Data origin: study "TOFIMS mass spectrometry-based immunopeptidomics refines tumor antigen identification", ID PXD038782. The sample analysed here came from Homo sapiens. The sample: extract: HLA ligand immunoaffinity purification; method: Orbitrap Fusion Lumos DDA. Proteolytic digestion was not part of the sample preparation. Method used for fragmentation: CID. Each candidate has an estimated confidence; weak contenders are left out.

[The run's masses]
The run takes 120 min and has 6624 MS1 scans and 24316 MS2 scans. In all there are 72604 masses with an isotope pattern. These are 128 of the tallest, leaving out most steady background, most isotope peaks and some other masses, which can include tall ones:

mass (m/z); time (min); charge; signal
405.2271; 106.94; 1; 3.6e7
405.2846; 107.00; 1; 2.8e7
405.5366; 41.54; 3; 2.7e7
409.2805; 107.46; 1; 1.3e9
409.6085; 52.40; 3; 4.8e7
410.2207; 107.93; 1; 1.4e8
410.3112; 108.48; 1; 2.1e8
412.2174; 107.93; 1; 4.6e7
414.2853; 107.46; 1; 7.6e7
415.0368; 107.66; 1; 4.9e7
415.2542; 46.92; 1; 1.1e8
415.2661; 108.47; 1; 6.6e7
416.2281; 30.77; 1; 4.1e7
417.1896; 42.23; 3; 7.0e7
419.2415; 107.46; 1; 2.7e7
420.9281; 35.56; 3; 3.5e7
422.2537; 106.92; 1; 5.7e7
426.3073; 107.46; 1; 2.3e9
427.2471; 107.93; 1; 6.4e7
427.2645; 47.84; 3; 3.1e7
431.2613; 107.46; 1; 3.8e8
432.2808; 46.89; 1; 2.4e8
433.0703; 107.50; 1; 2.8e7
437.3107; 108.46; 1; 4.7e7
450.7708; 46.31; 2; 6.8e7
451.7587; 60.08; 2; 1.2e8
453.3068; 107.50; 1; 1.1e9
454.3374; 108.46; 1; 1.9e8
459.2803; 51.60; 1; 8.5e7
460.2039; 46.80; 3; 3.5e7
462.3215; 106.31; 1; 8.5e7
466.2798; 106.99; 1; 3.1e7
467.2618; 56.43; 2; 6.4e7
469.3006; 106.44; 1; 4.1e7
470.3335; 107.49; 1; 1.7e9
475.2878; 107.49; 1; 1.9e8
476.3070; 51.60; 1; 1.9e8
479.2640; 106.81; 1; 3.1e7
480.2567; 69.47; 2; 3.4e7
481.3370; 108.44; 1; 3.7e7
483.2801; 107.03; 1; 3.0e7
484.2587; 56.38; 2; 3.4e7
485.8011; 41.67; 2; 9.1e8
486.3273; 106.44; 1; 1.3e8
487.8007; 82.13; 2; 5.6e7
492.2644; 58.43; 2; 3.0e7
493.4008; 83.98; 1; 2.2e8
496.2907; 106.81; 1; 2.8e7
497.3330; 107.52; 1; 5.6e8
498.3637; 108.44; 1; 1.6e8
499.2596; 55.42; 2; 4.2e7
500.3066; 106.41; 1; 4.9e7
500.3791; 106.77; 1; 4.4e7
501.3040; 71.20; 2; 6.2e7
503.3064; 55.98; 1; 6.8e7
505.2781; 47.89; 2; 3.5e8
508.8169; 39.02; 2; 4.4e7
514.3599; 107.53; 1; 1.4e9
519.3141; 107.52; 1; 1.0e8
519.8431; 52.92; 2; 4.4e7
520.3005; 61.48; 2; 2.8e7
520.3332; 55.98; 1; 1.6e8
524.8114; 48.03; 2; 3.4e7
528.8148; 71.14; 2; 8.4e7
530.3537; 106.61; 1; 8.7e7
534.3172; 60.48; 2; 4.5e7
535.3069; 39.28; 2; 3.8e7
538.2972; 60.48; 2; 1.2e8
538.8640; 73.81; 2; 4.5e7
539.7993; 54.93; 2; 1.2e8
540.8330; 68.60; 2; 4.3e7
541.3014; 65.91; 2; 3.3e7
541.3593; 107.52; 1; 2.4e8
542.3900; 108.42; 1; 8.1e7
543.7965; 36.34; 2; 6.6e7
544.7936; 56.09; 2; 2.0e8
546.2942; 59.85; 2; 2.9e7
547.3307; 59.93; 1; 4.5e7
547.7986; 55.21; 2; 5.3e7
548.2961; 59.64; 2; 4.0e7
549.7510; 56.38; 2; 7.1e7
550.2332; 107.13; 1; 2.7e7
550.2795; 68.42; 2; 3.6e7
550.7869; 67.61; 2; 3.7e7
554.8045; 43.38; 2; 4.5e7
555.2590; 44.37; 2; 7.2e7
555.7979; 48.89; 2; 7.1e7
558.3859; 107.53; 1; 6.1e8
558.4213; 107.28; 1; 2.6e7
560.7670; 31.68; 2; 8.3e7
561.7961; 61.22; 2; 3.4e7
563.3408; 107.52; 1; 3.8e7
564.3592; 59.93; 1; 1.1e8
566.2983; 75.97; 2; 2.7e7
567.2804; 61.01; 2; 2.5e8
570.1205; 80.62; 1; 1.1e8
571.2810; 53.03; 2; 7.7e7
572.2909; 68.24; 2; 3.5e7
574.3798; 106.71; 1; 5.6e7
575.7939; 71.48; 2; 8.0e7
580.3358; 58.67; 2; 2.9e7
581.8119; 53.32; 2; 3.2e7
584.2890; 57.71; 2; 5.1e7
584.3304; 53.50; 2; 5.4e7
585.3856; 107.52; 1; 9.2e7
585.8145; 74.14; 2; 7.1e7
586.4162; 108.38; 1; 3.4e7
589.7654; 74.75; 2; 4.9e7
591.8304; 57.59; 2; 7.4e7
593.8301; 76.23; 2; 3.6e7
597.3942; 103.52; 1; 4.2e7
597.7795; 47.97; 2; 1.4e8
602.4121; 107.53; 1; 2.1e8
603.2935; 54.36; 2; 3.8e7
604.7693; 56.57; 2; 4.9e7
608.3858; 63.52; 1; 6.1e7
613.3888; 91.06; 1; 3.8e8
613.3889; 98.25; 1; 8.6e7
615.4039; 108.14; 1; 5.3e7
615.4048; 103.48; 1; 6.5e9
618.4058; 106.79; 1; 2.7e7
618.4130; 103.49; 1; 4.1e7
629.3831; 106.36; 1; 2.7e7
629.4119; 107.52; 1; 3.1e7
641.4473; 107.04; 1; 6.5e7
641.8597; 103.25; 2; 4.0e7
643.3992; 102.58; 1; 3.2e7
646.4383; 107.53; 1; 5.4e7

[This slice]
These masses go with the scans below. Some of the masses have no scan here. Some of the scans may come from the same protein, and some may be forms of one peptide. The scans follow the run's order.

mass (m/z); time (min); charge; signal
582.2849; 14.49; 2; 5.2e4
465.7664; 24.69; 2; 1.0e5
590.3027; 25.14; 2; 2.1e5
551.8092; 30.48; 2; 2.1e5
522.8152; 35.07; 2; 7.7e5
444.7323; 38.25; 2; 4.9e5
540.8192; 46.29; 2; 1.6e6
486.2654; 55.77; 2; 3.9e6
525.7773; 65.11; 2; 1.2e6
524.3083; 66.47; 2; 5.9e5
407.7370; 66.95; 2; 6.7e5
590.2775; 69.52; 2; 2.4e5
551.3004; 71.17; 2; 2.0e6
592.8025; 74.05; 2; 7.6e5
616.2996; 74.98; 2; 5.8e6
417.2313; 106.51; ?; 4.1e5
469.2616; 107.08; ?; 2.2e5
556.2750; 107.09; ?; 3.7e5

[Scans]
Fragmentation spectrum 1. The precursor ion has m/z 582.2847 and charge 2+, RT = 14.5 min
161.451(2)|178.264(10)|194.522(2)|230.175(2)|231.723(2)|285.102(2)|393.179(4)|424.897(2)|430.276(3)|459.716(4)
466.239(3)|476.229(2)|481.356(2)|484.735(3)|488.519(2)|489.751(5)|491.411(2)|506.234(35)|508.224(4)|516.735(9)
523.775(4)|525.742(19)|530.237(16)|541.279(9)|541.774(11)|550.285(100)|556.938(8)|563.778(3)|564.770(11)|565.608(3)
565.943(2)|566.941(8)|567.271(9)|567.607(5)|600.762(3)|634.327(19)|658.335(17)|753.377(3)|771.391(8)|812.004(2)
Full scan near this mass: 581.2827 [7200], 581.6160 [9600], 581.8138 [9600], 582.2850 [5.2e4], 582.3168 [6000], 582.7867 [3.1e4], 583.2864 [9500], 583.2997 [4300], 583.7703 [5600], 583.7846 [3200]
Shortlist:
1. RYADKHM(ox)NI 99%
Annotation:
m/z 550.29: p-CH4SO^2
m/z 506.23: b4
m/z 634.33: b5
m/z 658.34: y5
m/z 530.24: y4
m/z 516.74: b8^2
m/z 771.39: b6
m/z 459.72: b7^2
m/z 393.18: y3
m/z 508.22: b8-NH3^2
m/z 753.38: b6-H2O
m/z 466.24: y4-CH4SO

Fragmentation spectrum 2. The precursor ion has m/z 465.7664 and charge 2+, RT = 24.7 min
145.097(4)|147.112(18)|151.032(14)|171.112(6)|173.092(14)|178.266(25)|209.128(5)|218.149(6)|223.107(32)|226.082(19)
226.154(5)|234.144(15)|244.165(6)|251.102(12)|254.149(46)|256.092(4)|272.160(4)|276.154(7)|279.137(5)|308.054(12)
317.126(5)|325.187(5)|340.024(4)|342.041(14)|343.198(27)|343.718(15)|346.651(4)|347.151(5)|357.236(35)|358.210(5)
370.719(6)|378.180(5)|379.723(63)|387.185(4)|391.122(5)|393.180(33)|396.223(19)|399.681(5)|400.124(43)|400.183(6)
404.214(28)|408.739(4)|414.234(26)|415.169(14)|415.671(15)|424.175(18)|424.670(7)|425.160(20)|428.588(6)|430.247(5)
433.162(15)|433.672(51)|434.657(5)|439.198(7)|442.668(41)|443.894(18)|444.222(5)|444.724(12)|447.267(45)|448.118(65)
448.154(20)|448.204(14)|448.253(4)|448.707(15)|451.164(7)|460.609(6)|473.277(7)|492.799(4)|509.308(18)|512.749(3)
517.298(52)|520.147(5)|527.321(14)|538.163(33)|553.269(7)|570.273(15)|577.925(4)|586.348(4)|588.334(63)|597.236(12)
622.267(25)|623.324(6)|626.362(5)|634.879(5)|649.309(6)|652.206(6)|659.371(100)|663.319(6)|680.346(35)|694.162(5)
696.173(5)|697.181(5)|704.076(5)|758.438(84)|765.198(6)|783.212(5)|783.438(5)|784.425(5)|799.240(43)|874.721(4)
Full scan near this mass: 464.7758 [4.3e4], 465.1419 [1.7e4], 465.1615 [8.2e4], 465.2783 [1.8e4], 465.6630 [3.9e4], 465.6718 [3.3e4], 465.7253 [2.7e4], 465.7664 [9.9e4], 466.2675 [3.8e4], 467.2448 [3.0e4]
Shortlist:
1. ATVAALQEK 99%
Annotation:
m/z 659.37: y6
m/z 758.44: y7
m/z 379.72: y7^2
m/z 588.33: y5
m/z 517.30: y4
m/z 254.15: b3-H2O
m/z 404.21: y3
m/z 343.20: b4
m/z 414.23: b5
m/z 396.22: b5-H2O
m/z 509.31: b6-H2O
m/z 147.11: y1
m/z 173.09: b2
m/z 527.32: b6
m/z 276.15: y2
m/z 244.17: a3
m/z 370.72: y7-H2O^2
m/z 784.43: b8
m/z 325.19: b4-H2O
m/z 430.25: y8^2
m/z 272.16: b3
m/z 387.19: y3-NH3
m/z 145.10: a2

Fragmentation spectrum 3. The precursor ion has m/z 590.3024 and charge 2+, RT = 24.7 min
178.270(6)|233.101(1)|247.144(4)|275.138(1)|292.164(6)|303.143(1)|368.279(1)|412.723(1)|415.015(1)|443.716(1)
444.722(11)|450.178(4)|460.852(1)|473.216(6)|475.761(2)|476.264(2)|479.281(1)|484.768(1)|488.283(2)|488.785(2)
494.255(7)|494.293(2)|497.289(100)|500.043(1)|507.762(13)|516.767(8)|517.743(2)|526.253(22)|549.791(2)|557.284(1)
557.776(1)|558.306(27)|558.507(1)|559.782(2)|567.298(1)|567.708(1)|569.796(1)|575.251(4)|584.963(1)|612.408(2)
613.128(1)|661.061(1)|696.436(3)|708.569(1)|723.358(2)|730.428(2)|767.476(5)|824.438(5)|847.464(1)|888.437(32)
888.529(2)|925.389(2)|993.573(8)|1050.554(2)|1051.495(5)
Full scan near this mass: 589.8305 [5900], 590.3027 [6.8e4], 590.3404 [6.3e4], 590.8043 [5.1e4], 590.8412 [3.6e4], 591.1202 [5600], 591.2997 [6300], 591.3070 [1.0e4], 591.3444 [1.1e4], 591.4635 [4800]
Shortlist:
1. KYPNVKM(ox)HF 99%
Annotation:
m/z 888.44: y7
m/z 558.31: p-CH4SO^2
m/z 526.25: y8^2
m/z 507.76: b8^2
m/z 444.72: y7^2
m/z 494.26: y8-CH4SO^2
m/z 292.16: b2
m/z 824.44: y7-CH4SO
m/z 1051.50: y8
m/z 450.18: y3
m/z 723.36: int PNVKM(ox)H
m/z 517.74: y8-NH3^2
m/z 730.43: b6
m/z 275.14: b2-NH3
m/z 412.72: y7-CH4SO^2
m/z 303.14: y2

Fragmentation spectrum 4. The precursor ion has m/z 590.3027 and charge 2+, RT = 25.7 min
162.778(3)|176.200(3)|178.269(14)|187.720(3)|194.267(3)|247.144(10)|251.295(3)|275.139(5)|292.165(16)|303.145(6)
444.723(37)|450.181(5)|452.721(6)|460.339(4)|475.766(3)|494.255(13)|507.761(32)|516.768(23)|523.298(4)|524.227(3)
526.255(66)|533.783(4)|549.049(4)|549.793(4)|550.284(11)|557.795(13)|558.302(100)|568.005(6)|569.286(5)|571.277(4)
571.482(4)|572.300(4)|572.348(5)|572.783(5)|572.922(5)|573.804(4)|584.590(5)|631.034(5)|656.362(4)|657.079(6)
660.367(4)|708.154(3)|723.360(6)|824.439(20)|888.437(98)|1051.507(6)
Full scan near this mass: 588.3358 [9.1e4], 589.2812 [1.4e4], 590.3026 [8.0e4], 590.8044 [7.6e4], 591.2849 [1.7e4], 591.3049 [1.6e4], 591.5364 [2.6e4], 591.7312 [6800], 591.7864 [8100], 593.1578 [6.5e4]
The same precursor as scan 3. The peaks in common include scan 3's b2, b8^2, y2, y3, y7, y7^2, y8 and y8^2.
Shortlist:
1. KYPNVKM(ox)HF 99%
Annotation:
m/z 558.30: p-CH4SO^2
m/z 888.44: y7
m/z 526.26: y8^2
m/z 444.72: y7^2
m/z 507.76: b8^2
m/z 824.44: y7-CH4SO
m/z 292.17: b2
m/z 494.26: y8-CH4SO^2
m/z 1051.51: y8
m/z 303.15: y2
m/z 723.36: int PNVKM(ox)H
m/z 450.18: y3
m/z 275.14: b2-NH3

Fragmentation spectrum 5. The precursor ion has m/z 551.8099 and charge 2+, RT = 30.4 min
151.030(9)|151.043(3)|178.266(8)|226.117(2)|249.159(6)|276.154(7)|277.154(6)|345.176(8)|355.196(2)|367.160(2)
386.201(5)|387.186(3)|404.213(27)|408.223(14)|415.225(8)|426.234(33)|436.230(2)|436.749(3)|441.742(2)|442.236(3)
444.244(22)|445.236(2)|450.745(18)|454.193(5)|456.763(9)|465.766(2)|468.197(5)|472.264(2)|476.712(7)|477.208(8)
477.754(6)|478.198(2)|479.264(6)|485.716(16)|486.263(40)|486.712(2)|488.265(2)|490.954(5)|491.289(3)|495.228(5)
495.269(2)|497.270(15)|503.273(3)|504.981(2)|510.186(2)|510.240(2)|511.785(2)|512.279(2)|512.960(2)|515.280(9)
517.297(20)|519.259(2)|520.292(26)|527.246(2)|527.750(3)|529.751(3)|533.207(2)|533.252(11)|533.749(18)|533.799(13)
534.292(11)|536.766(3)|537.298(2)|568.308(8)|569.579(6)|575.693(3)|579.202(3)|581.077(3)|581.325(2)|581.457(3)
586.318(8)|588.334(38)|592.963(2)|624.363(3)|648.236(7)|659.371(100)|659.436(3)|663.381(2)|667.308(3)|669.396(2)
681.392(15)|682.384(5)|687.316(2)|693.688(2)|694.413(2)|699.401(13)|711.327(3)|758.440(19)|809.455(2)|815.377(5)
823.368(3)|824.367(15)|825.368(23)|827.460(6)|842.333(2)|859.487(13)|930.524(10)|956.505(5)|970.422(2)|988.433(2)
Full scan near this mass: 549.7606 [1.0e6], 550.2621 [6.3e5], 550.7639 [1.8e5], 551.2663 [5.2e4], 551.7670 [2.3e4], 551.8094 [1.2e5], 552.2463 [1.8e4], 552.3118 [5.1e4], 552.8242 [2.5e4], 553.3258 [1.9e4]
Compared with scan 2, the neutral mass is about 172.09 Da heavier. The peaks in common include that scan's y2, y3, y4, y5, y6 and y7. Moved by the same mass: scan 2's b2 to 345.18 (b4 here), b3 to 444.24 (b5 here), b4 to 515.28 (b6 here), b5 to 586.32 (b7 here), b6 to 699.40 (b8 here).
Shortlist:
1. ATATVAALQEK 99%
Annotation:
m/z 659.37: y6
m/z 588.33: y5
m/z 426.23: b5-H2O
m/z 404.21: y3
m/z 444.24: b5
m/z 517.30: y4
m/z 758.44: y7
m/z 497.27: b6-H2O
m/z 681.39: b8-H2O
m/z 859.49: y8
m/z 699.40: b8
m/z 930.52: y9
m/z 515.28: b6
m/z 456.76: y9-H2O^2
m/z 586.32: b7
m/z 568.31: b7-H2O
m/z 345.18: b4
m/z 276.15: y2
m/z 827.46: b9
m/z 386.20: y3-H2O
m/z 956.51: b10
m/z 387.19: y3-NH3
m/z 809.46: b9-H2O
m/z 226.12: b3-H2O
m/z 465.77: y9^2

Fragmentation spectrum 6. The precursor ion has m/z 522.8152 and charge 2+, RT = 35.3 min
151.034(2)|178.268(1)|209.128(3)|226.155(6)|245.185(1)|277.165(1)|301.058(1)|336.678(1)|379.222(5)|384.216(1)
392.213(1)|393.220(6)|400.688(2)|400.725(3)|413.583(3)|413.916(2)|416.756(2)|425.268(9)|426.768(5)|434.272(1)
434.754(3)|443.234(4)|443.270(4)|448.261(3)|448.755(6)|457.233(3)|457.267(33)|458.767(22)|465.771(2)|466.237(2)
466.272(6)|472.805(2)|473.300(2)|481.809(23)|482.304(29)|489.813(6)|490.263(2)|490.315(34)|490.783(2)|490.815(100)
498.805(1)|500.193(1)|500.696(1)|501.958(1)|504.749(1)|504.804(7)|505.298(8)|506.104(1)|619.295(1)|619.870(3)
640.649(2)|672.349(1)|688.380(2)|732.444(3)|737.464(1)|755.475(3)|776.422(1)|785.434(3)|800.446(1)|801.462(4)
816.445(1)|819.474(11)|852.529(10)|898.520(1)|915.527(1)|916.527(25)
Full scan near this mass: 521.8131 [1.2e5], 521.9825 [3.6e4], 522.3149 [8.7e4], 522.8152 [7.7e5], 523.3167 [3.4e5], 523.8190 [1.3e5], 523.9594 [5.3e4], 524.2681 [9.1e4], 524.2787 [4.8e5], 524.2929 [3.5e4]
Shortlist:
1. KPSARM(ox)LLL 99%
Annotation:
m/z 490.82: p-CH4SO^2
m/z 457.27: b8^2
m/z 916.53: y8
m/z 458.77: y8^2
m/z 819.47: y7
m/z 852.53: y8-CH4SO
m/z 226.16: b2
m/z 448.76: b8-NH3^2
m/z 426.77: y8-CH4SO^2
m/z 801.46: y7-H2O
m/z 732.44: y6
m/z 400.73: b7^2
m/z 755.48: y7-CH4SO
m/z 209.13: b2-NH3
m/z 448.26: b8-H2O^2
m/z 672.35: int PSARM(ox)L
m/z 898.52: y8-H2O
m/z 392.21: b7-NH3^2
m/z 800.45: b7
m/z 245.19: y2

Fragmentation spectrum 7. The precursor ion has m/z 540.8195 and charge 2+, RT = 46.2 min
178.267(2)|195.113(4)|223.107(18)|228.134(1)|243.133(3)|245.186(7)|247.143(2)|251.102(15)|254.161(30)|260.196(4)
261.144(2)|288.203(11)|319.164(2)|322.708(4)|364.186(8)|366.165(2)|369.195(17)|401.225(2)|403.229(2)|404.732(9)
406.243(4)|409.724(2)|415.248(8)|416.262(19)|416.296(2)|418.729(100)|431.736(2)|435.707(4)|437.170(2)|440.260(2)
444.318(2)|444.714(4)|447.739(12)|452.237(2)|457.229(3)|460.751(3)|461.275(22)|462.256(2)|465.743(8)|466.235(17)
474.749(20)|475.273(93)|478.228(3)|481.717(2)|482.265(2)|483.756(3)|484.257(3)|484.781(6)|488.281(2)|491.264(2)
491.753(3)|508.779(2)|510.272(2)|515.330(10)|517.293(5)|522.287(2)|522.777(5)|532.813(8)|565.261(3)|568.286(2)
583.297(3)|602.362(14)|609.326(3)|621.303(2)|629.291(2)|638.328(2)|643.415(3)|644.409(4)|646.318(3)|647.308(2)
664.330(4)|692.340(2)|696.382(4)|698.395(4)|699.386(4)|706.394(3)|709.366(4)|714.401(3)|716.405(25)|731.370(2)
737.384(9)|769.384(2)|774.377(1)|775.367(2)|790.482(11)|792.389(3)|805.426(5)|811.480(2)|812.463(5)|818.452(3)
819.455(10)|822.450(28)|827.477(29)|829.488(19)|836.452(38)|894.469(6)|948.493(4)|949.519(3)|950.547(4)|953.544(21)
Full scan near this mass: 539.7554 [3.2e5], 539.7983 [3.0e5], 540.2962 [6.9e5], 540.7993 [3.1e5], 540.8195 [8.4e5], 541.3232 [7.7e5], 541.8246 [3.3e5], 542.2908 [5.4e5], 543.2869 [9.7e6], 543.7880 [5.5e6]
Shortlist:
1. RPHAFQVIL 98%
Annotation:
m/z 418.73: b7^2
m/z 475.27: b8^2
m/z 836.45: b7
m/z 254.16: b2
m/z 827.48: y7
m/z 369.20: b6^2
m/z 737.38: b6
m/z 245.19: y2
m/z 609.33: b5
m/z 409.72: b7-H2O^2
m/z 462.26: b4
m/z 228.13: int QV
Likely interfering peptide: KYFAQALKL/2 at m/z 541.32, with y2 260.20, y4 444.32, b4 510.27, b5 638.33, y6 643.42, b6 709.37, y7 790.48, b7 822.45, b8 950.55, y8 953.54

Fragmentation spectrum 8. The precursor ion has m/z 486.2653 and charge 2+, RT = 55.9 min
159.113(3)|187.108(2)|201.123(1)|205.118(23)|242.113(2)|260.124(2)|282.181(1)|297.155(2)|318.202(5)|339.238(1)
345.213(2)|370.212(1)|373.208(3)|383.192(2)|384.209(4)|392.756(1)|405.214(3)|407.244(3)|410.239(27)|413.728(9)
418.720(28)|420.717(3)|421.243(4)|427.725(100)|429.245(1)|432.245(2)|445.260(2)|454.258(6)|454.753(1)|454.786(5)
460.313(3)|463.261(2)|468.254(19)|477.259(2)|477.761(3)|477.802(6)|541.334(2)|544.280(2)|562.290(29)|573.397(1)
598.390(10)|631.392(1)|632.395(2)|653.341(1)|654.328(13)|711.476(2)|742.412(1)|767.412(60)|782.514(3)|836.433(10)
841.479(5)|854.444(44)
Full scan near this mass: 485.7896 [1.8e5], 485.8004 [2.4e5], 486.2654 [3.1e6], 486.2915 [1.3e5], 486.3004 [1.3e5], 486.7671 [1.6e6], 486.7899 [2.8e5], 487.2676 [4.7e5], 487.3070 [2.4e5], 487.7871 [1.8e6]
Shortlist:
1. LPAQPM(ox)ISV 99%
Annotation:
m/z 767.41: b7
m/z 854.44: b8
m/z 562.29: y5
m/z 410.24: b4
m/z 205.12: y2
m/z 654.33: b6
m/z 836.43: b8-H2O
m/z 318.20: y3
m/z 544.28: y5-H2O
m/z 187.11: y2-H2O
m/z 297.16: int PAQ
m/z 477.26: p-H2O^2
m/z 201.12: int IS
m/z 282.18: b3

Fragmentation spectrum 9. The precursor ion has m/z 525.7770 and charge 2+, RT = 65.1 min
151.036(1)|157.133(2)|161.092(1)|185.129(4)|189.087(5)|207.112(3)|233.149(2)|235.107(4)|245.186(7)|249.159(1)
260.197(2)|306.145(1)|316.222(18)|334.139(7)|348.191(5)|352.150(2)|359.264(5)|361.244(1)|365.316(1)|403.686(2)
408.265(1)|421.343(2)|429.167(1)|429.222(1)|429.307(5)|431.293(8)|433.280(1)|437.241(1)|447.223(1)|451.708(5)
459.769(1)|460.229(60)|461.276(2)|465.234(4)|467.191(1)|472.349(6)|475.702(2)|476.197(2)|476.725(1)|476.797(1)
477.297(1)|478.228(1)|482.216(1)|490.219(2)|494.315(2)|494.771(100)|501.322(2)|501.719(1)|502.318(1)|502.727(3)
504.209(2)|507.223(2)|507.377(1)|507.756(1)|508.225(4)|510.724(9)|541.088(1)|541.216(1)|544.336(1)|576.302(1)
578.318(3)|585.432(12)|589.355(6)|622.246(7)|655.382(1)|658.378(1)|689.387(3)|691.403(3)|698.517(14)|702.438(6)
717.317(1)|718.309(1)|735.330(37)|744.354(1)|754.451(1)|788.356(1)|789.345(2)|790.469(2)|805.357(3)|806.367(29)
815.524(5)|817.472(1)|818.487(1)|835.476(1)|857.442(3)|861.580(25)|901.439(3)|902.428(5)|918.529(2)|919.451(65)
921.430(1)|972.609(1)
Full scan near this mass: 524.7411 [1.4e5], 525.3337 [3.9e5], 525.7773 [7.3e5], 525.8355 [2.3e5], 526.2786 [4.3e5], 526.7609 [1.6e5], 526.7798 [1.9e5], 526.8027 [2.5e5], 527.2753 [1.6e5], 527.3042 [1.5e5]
Shortlist:
1. TYQNDIALI 99%
Annotation:
m/z 919.45: b8
m/z 735.33: b6
m/z 806.37: b7
m/z 316.22: y3
m/z 245.19: y2
m/z 622.25: b5
m/z 902.43: b8-NH3
m/z 429.31: y4
m/z 901.44: b8-H2O
m/z 789.35: b7-NH3
m/z 507.22: b4
m/z 718.31: b6-NH3
m/z 658.38: y6
m/z 717.32: b6-H2O
m/z 788.36: b7-H2O
m/z 544.34: y5

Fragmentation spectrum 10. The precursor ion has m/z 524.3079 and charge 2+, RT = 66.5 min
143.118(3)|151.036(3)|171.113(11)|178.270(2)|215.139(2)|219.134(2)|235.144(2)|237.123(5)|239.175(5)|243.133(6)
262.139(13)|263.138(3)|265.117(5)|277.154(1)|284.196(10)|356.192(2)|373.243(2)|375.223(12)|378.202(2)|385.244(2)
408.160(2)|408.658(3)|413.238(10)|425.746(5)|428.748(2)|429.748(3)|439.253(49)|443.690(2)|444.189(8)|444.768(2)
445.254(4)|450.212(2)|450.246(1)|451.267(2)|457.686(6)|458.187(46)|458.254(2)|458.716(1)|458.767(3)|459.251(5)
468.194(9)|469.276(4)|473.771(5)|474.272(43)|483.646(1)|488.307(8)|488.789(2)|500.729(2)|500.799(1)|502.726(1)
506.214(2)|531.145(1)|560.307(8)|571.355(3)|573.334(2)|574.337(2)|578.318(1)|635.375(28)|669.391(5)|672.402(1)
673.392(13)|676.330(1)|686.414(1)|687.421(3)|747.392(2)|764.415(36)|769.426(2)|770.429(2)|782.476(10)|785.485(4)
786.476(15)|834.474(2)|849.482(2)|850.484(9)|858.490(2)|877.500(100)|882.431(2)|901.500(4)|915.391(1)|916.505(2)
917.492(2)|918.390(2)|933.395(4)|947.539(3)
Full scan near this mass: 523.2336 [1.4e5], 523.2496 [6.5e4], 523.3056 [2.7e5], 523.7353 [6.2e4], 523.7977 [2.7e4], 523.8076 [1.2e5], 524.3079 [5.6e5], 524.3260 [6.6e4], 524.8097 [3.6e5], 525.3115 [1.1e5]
Shortlist:
1. AVIEFLLDK 99%
Annotation:
m/z 877.50: y7
m/z 439.25: y7^2
m/z 764.42: y6
m/z 635.38: y5
m/z 786.48: b7
m/z 262.14: y2
m/z 673.39: b6
m/z 375.22: y3
m/z 171.11: b2
m/z 284.20: b3
m/z 413.24: b4
m/z 560.31: b5
m/z 488.31: y4
m/z 243.13: int IE
m/z 901.50: b8
m/z 143.12: a2
m/z 215.14: int IE-CO
m/z 385.24: a4
m/z 488.79: y8^2
m/z 747.39: y6-NH3

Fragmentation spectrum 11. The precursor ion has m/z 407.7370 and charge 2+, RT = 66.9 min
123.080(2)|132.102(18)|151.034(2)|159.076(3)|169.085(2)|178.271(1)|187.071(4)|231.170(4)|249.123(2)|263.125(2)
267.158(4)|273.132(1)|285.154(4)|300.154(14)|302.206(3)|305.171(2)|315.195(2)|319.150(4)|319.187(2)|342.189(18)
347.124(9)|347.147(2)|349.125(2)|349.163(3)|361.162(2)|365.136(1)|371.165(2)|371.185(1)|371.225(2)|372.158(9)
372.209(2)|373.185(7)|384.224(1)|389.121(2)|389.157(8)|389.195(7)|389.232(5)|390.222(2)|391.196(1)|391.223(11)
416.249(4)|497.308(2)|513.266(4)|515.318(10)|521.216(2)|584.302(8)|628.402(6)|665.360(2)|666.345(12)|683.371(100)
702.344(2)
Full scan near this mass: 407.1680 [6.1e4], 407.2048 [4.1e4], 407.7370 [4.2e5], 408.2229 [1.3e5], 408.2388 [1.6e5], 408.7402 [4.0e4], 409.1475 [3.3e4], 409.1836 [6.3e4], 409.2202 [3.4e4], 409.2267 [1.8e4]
Shortlist:
1. DALVNAVI 99%
Annotation:
m/z 683.37: b7
m/z 132.10: y1
m/z 300.15: b3
m/z 666.35: b7-NH3
m/z 515.32: y5
m/z 584.30: b6
m/z 628.40: y6
m/z 416.25: y4
m/z 285.15: int VNA
m/z 187.07: b2
m/z 231.17: y2
m/z 513.27: b5
m/z 302.21: y3
m/z 159.08: a2
m/z 665.36: b7-H2O
m/z 384.22: int VNAV

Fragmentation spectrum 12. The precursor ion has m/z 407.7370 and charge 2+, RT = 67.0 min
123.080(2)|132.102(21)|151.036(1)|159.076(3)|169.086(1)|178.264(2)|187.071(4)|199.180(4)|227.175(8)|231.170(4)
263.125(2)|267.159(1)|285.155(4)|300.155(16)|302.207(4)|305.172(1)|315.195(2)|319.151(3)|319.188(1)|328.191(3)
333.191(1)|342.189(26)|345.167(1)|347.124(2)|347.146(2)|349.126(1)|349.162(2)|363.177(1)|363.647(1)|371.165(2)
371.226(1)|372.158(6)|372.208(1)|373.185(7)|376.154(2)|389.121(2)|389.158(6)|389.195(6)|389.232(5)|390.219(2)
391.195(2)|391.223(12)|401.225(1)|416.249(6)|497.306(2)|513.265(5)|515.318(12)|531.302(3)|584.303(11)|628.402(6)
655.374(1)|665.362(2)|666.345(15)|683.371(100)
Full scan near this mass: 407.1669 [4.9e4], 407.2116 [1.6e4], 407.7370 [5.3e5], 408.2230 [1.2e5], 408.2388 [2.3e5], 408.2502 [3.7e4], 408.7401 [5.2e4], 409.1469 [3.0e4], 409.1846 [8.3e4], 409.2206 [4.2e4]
Same precursor as scan 11 and at about the same time. The peaks in common include that scan's b6, b7, y1, y2, y3, y4, y5 and y6.
Shortlist:
1. DALVNAVI 99%
Annotation:
m/z 683.37: b7
m/z 132.10: y1
m/z 300.16: b3
m/z 666.35: b7-NH3
m/z 515.32: y5
m/z 584.30: b6
m/z 416.25: y4
m/z 628.40: y6
m/z 513.27: b5
m/z 285.16: int VNA
m/z 187.07: b2
m/z 231.17: y2
m/z 302.21: y3
m/z 159.08: a2
m/z 665.36: b7-H2O
m/z 655.37: a7

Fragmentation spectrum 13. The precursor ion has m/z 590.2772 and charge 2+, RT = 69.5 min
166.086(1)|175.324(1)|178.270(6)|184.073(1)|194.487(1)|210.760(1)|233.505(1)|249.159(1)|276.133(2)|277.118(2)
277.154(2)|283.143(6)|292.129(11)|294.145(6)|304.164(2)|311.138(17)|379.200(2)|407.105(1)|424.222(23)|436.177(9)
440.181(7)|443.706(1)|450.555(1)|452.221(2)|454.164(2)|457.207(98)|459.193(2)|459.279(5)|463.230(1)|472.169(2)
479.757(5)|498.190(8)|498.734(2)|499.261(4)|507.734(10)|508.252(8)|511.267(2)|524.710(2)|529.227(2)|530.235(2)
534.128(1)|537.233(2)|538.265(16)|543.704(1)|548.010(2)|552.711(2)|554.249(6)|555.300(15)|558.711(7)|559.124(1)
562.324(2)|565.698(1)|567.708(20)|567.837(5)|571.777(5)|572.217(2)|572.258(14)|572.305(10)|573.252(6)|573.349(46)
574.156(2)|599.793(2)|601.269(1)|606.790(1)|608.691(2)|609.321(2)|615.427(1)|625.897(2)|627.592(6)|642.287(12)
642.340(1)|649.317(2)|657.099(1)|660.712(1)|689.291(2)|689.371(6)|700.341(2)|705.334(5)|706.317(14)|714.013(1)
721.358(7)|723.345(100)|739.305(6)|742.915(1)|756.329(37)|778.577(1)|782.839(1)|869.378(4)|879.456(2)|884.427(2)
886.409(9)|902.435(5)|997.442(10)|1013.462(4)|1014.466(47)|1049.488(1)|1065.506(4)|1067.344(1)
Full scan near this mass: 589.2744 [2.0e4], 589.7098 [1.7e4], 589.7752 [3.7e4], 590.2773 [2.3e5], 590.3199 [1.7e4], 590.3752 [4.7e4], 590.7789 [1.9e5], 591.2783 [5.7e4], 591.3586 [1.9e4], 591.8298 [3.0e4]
Shortlist:
1. FYINGQYQF 99%
Annotation:
m/z 723.35: b6
m/z 457.21: y3
m/z 1014.47: b8
m/z 756.33: y6
m/z 424.22: b3
m/z 311.14: b2
m/z 538.27: b4
m/z 706.32: b6-NH3
m/z 642.29: y5
m/z 292.13: int QY
m/z 997.44: b8-NH3
m/z 886.41: b7
m/z 440.18: y3-NH3
m/z 283.14: a2
m/z 739.31: y6-NH3
m/z 294.15: y2
m/z 705.33: b6-H2O
m/z 869.38: b7-NH3
m/z 276.13: y2-H2O
m/z 277.15: int YI
m/z 277.12: y2-NH3
m/z 249.16: int YI-CO
m/z 166.09: y1

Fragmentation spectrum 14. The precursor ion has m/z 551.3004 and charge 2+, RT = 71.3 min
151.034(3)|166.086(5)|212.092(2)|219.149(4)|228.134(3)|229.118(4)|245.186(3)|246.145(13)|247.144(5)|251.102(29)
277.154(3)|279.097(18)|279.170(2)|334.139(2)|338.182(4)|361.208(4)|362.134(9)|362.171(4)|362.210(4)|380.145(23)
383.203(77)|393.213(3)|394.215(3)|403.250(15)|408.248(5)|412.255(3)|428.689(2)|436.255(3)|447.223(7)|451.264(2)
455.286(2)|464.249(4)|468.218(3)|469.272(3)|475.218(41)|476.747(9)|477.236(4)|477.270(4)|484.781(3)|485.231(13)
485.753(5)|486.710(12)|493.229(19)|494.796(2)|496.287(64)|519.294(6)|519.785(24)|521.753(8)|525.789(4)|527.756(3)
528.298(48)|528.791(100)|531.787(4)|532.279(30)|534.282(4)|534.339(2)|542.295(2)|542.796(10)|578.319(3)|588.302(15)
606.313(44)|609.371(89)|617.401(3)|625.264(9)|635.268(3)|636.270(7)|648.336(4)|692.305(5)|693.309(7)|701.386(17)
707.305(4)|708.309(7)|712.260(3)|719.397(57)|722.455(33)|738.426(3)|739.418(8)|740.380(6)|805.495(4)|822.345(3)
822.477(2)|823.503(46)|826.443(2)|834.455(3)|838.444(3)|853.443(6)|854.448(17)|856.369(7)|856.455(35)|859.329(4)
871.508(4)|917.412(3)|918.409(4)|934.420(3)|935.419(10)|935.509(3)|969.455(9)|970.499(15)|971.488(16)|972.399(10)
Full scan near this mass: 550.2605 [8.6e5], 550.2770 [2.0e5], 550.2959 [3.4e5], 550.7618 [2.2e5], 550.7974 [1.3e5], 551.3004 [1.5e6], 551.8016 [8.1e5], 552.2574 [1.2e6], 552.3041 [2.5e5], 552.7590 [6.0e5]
Shortlist:
1. DYTILLHNI 99%
Annotation:
m/z 609.37: y5
m/z 383.20: y3
m/z 496.29: y4
m/z 719.40: b6
m/z 823.50: y7
m/z 606.31: b5
m/z 475.22: b4-H2O
m/z 856.46: b7
m/z 722.46: y6
m/z 251.10: a2
m/z 380.15: b3
m/z 493.23: b4
m/z 279.10: b2
m/z 701.39: b6-H2O
m/z 588.30: b5-H2O
m/z 970.50: b8
m/z 403.25: y7-H2O^2
m/z 246.15: y2
m/z 362.13: b3-H2O
m/z 476.75: b8-H2O^2
m/z 485.75: b8^2
m/z 477.24: b8-NH3^2
m/z 805.50: y7-H2O
m/z 229.12: y2-NH3
m/z 838.44: b7-H2O
m/z 412.26: y7^2
m/z 578.32: a5
m/z 484.78: y8-H2O^2
m/z 228.13: y2-H2O
m/z 542.30: p-H2O^2

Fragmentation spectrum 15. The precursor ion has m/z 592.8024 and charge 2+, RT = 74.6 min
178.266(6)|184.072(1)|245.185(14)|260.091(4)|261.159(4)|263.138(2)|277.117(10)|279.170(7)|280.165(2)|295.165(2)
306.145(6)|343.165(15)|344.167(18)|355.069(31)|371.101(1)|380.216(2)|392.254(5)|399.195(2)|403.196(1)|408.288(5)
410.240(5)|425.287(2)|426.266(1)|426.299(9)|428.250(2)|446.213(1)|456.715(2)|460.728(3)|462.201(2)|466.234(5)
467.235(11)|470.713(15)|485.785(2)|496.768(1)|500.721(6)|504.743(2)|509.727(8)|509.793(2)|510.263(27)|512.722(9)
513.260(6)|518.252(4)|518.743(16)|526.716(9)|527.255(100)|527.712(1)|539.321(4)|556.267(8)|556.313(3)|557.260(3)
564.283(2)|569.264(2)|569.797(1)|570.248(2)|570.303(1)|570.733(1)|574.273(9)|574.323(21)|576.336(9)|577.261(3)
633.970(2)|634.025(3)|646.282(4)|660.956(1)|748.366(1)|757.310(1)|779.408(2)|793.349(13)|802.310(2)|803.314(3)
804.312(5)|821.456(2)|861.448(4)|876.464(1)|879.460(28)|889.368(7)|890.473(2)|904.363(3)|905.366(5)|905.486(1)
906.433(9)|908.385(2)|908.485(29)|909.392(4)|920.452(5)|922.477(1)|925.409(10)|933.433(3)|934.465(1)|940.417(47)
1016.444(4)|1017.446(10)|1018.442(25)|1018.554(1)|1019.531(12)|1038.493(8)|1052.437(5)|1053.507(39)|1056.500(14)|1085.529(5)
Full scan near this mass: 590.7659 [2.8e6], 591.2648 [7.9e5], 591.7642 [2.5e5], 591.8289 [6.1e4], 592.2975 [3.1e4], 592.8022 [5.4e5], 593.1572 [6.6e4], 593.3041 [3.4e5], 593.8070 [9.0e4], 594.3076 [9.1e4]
Shortlist: unknown

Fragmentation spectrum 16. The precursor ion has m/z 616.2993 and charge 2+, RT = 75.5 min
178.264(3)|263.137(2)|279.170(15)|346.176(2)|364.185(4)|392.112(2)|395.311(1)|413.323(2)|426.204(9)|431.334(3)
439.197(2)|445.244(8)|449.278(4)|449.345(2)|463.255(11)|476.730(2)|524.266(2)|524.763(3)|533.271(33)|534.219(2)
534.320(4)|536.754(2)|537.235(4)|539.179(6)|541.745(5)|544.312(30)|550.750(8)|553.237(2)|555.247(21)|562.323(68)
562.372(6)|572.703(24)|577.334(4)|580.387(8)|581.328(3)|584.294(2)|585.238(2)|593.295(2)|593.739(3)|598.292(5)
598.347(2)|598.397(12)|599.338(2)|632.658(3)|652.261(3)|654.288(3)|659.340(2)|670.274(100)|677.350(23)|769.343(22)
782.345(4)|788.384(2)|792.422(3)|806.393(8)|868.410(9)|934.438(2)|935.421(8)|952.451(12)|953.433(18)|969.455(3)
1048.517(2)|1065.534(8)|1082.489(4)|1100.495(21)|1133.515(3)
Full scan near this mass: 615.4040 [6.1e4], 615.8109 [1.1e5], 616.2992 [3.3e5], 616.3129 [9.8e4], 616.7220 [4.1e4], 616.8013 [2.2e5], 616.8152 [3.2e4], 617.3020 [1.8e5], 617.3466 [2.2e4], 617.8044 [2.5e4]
Shortlist:
1. VYTVVDEM(ox)FL 99%
Annotation:
m/z 670.27: y5
m/z 562.32: b5
m/z 544.31: b5-H2O
m/z 677.35: b6
m/z 769.34: y6
m/z 555.25: y4
m/z 1100.50: b9
m/z 953.43: b8
m/z 279.17: y2
m/z 463.26: b4
m/z 426.20: y3
m/z 868.41: y7
m/z 445.24: b4-H2O
m/z 935.42: b8-H2O
m/z 806.39: b7
m/z 539.18: int DEM(ox)F
m/z 364.19: b3
m/z 1082.49: b9-H2O
m/z 537.24: y4-H2O
m/z 652.26: y5-H2O
m/z 969.46: y8
m/z 659.34: b6-H2O
m/z 392.11: int DEM(ox)
m/z 346.18: b3-H2O
m/z 263.14: b2
m/z 788.38: b7-H2O

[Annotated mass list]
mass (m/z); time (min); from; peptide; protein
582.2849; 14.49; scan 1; RYADKHM(ox)NI; CAPN3
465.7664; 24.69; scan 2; ATVAALQEK; ZMIZ2
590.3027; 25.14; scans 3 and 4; KYPNVKM(ox)HF; KMO
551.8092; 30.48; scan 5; ATATVAALQEK; ZMIZ2
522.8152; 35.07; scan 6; KPSARM(ox)LLL; PNPO
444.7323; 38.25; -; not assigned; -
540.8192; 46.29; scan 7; RPHAFQVIL; PLEKHM2
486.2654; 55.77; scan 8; LPAQPM(ox)ISV; KMO
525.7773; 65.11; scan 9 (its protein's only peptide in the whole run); TYQNDIALI; CFI (rests on one peptide)
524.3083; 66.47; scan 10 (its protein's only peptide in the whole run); AVIEFLLDK; RTF2 (rests on one peptide)
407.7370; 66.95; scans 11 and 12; DALVNAVI; SEC24A
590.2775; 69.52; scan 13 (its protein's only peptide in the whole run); FYINGQYQF; N4BP2 (rests on one peptide)
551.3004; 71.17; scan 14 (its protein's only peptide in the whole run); DYTILLHNI; LXN (rests on one peptide)
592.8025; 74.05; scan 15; not assigned; -
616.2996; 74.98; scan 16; VYTVVDEM(ox)FL; AP2S1
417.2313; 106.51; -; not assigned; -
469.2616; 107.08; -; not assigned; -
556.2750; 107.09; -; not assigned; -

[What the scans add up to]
- Scans 2 and 5: 2 peptides of Zinc finger MIZ domain-containing protein 2 (ZMIZ2, Q8NF64). These scans cover residues 164-174 of its 920 residues.
- Scans 3, 4 and 8: 2 peptides of Kynurenine 3-monooxygenase (KMO, O15229). These scans cover residues 124-132 and 280-288 of its 486 residues.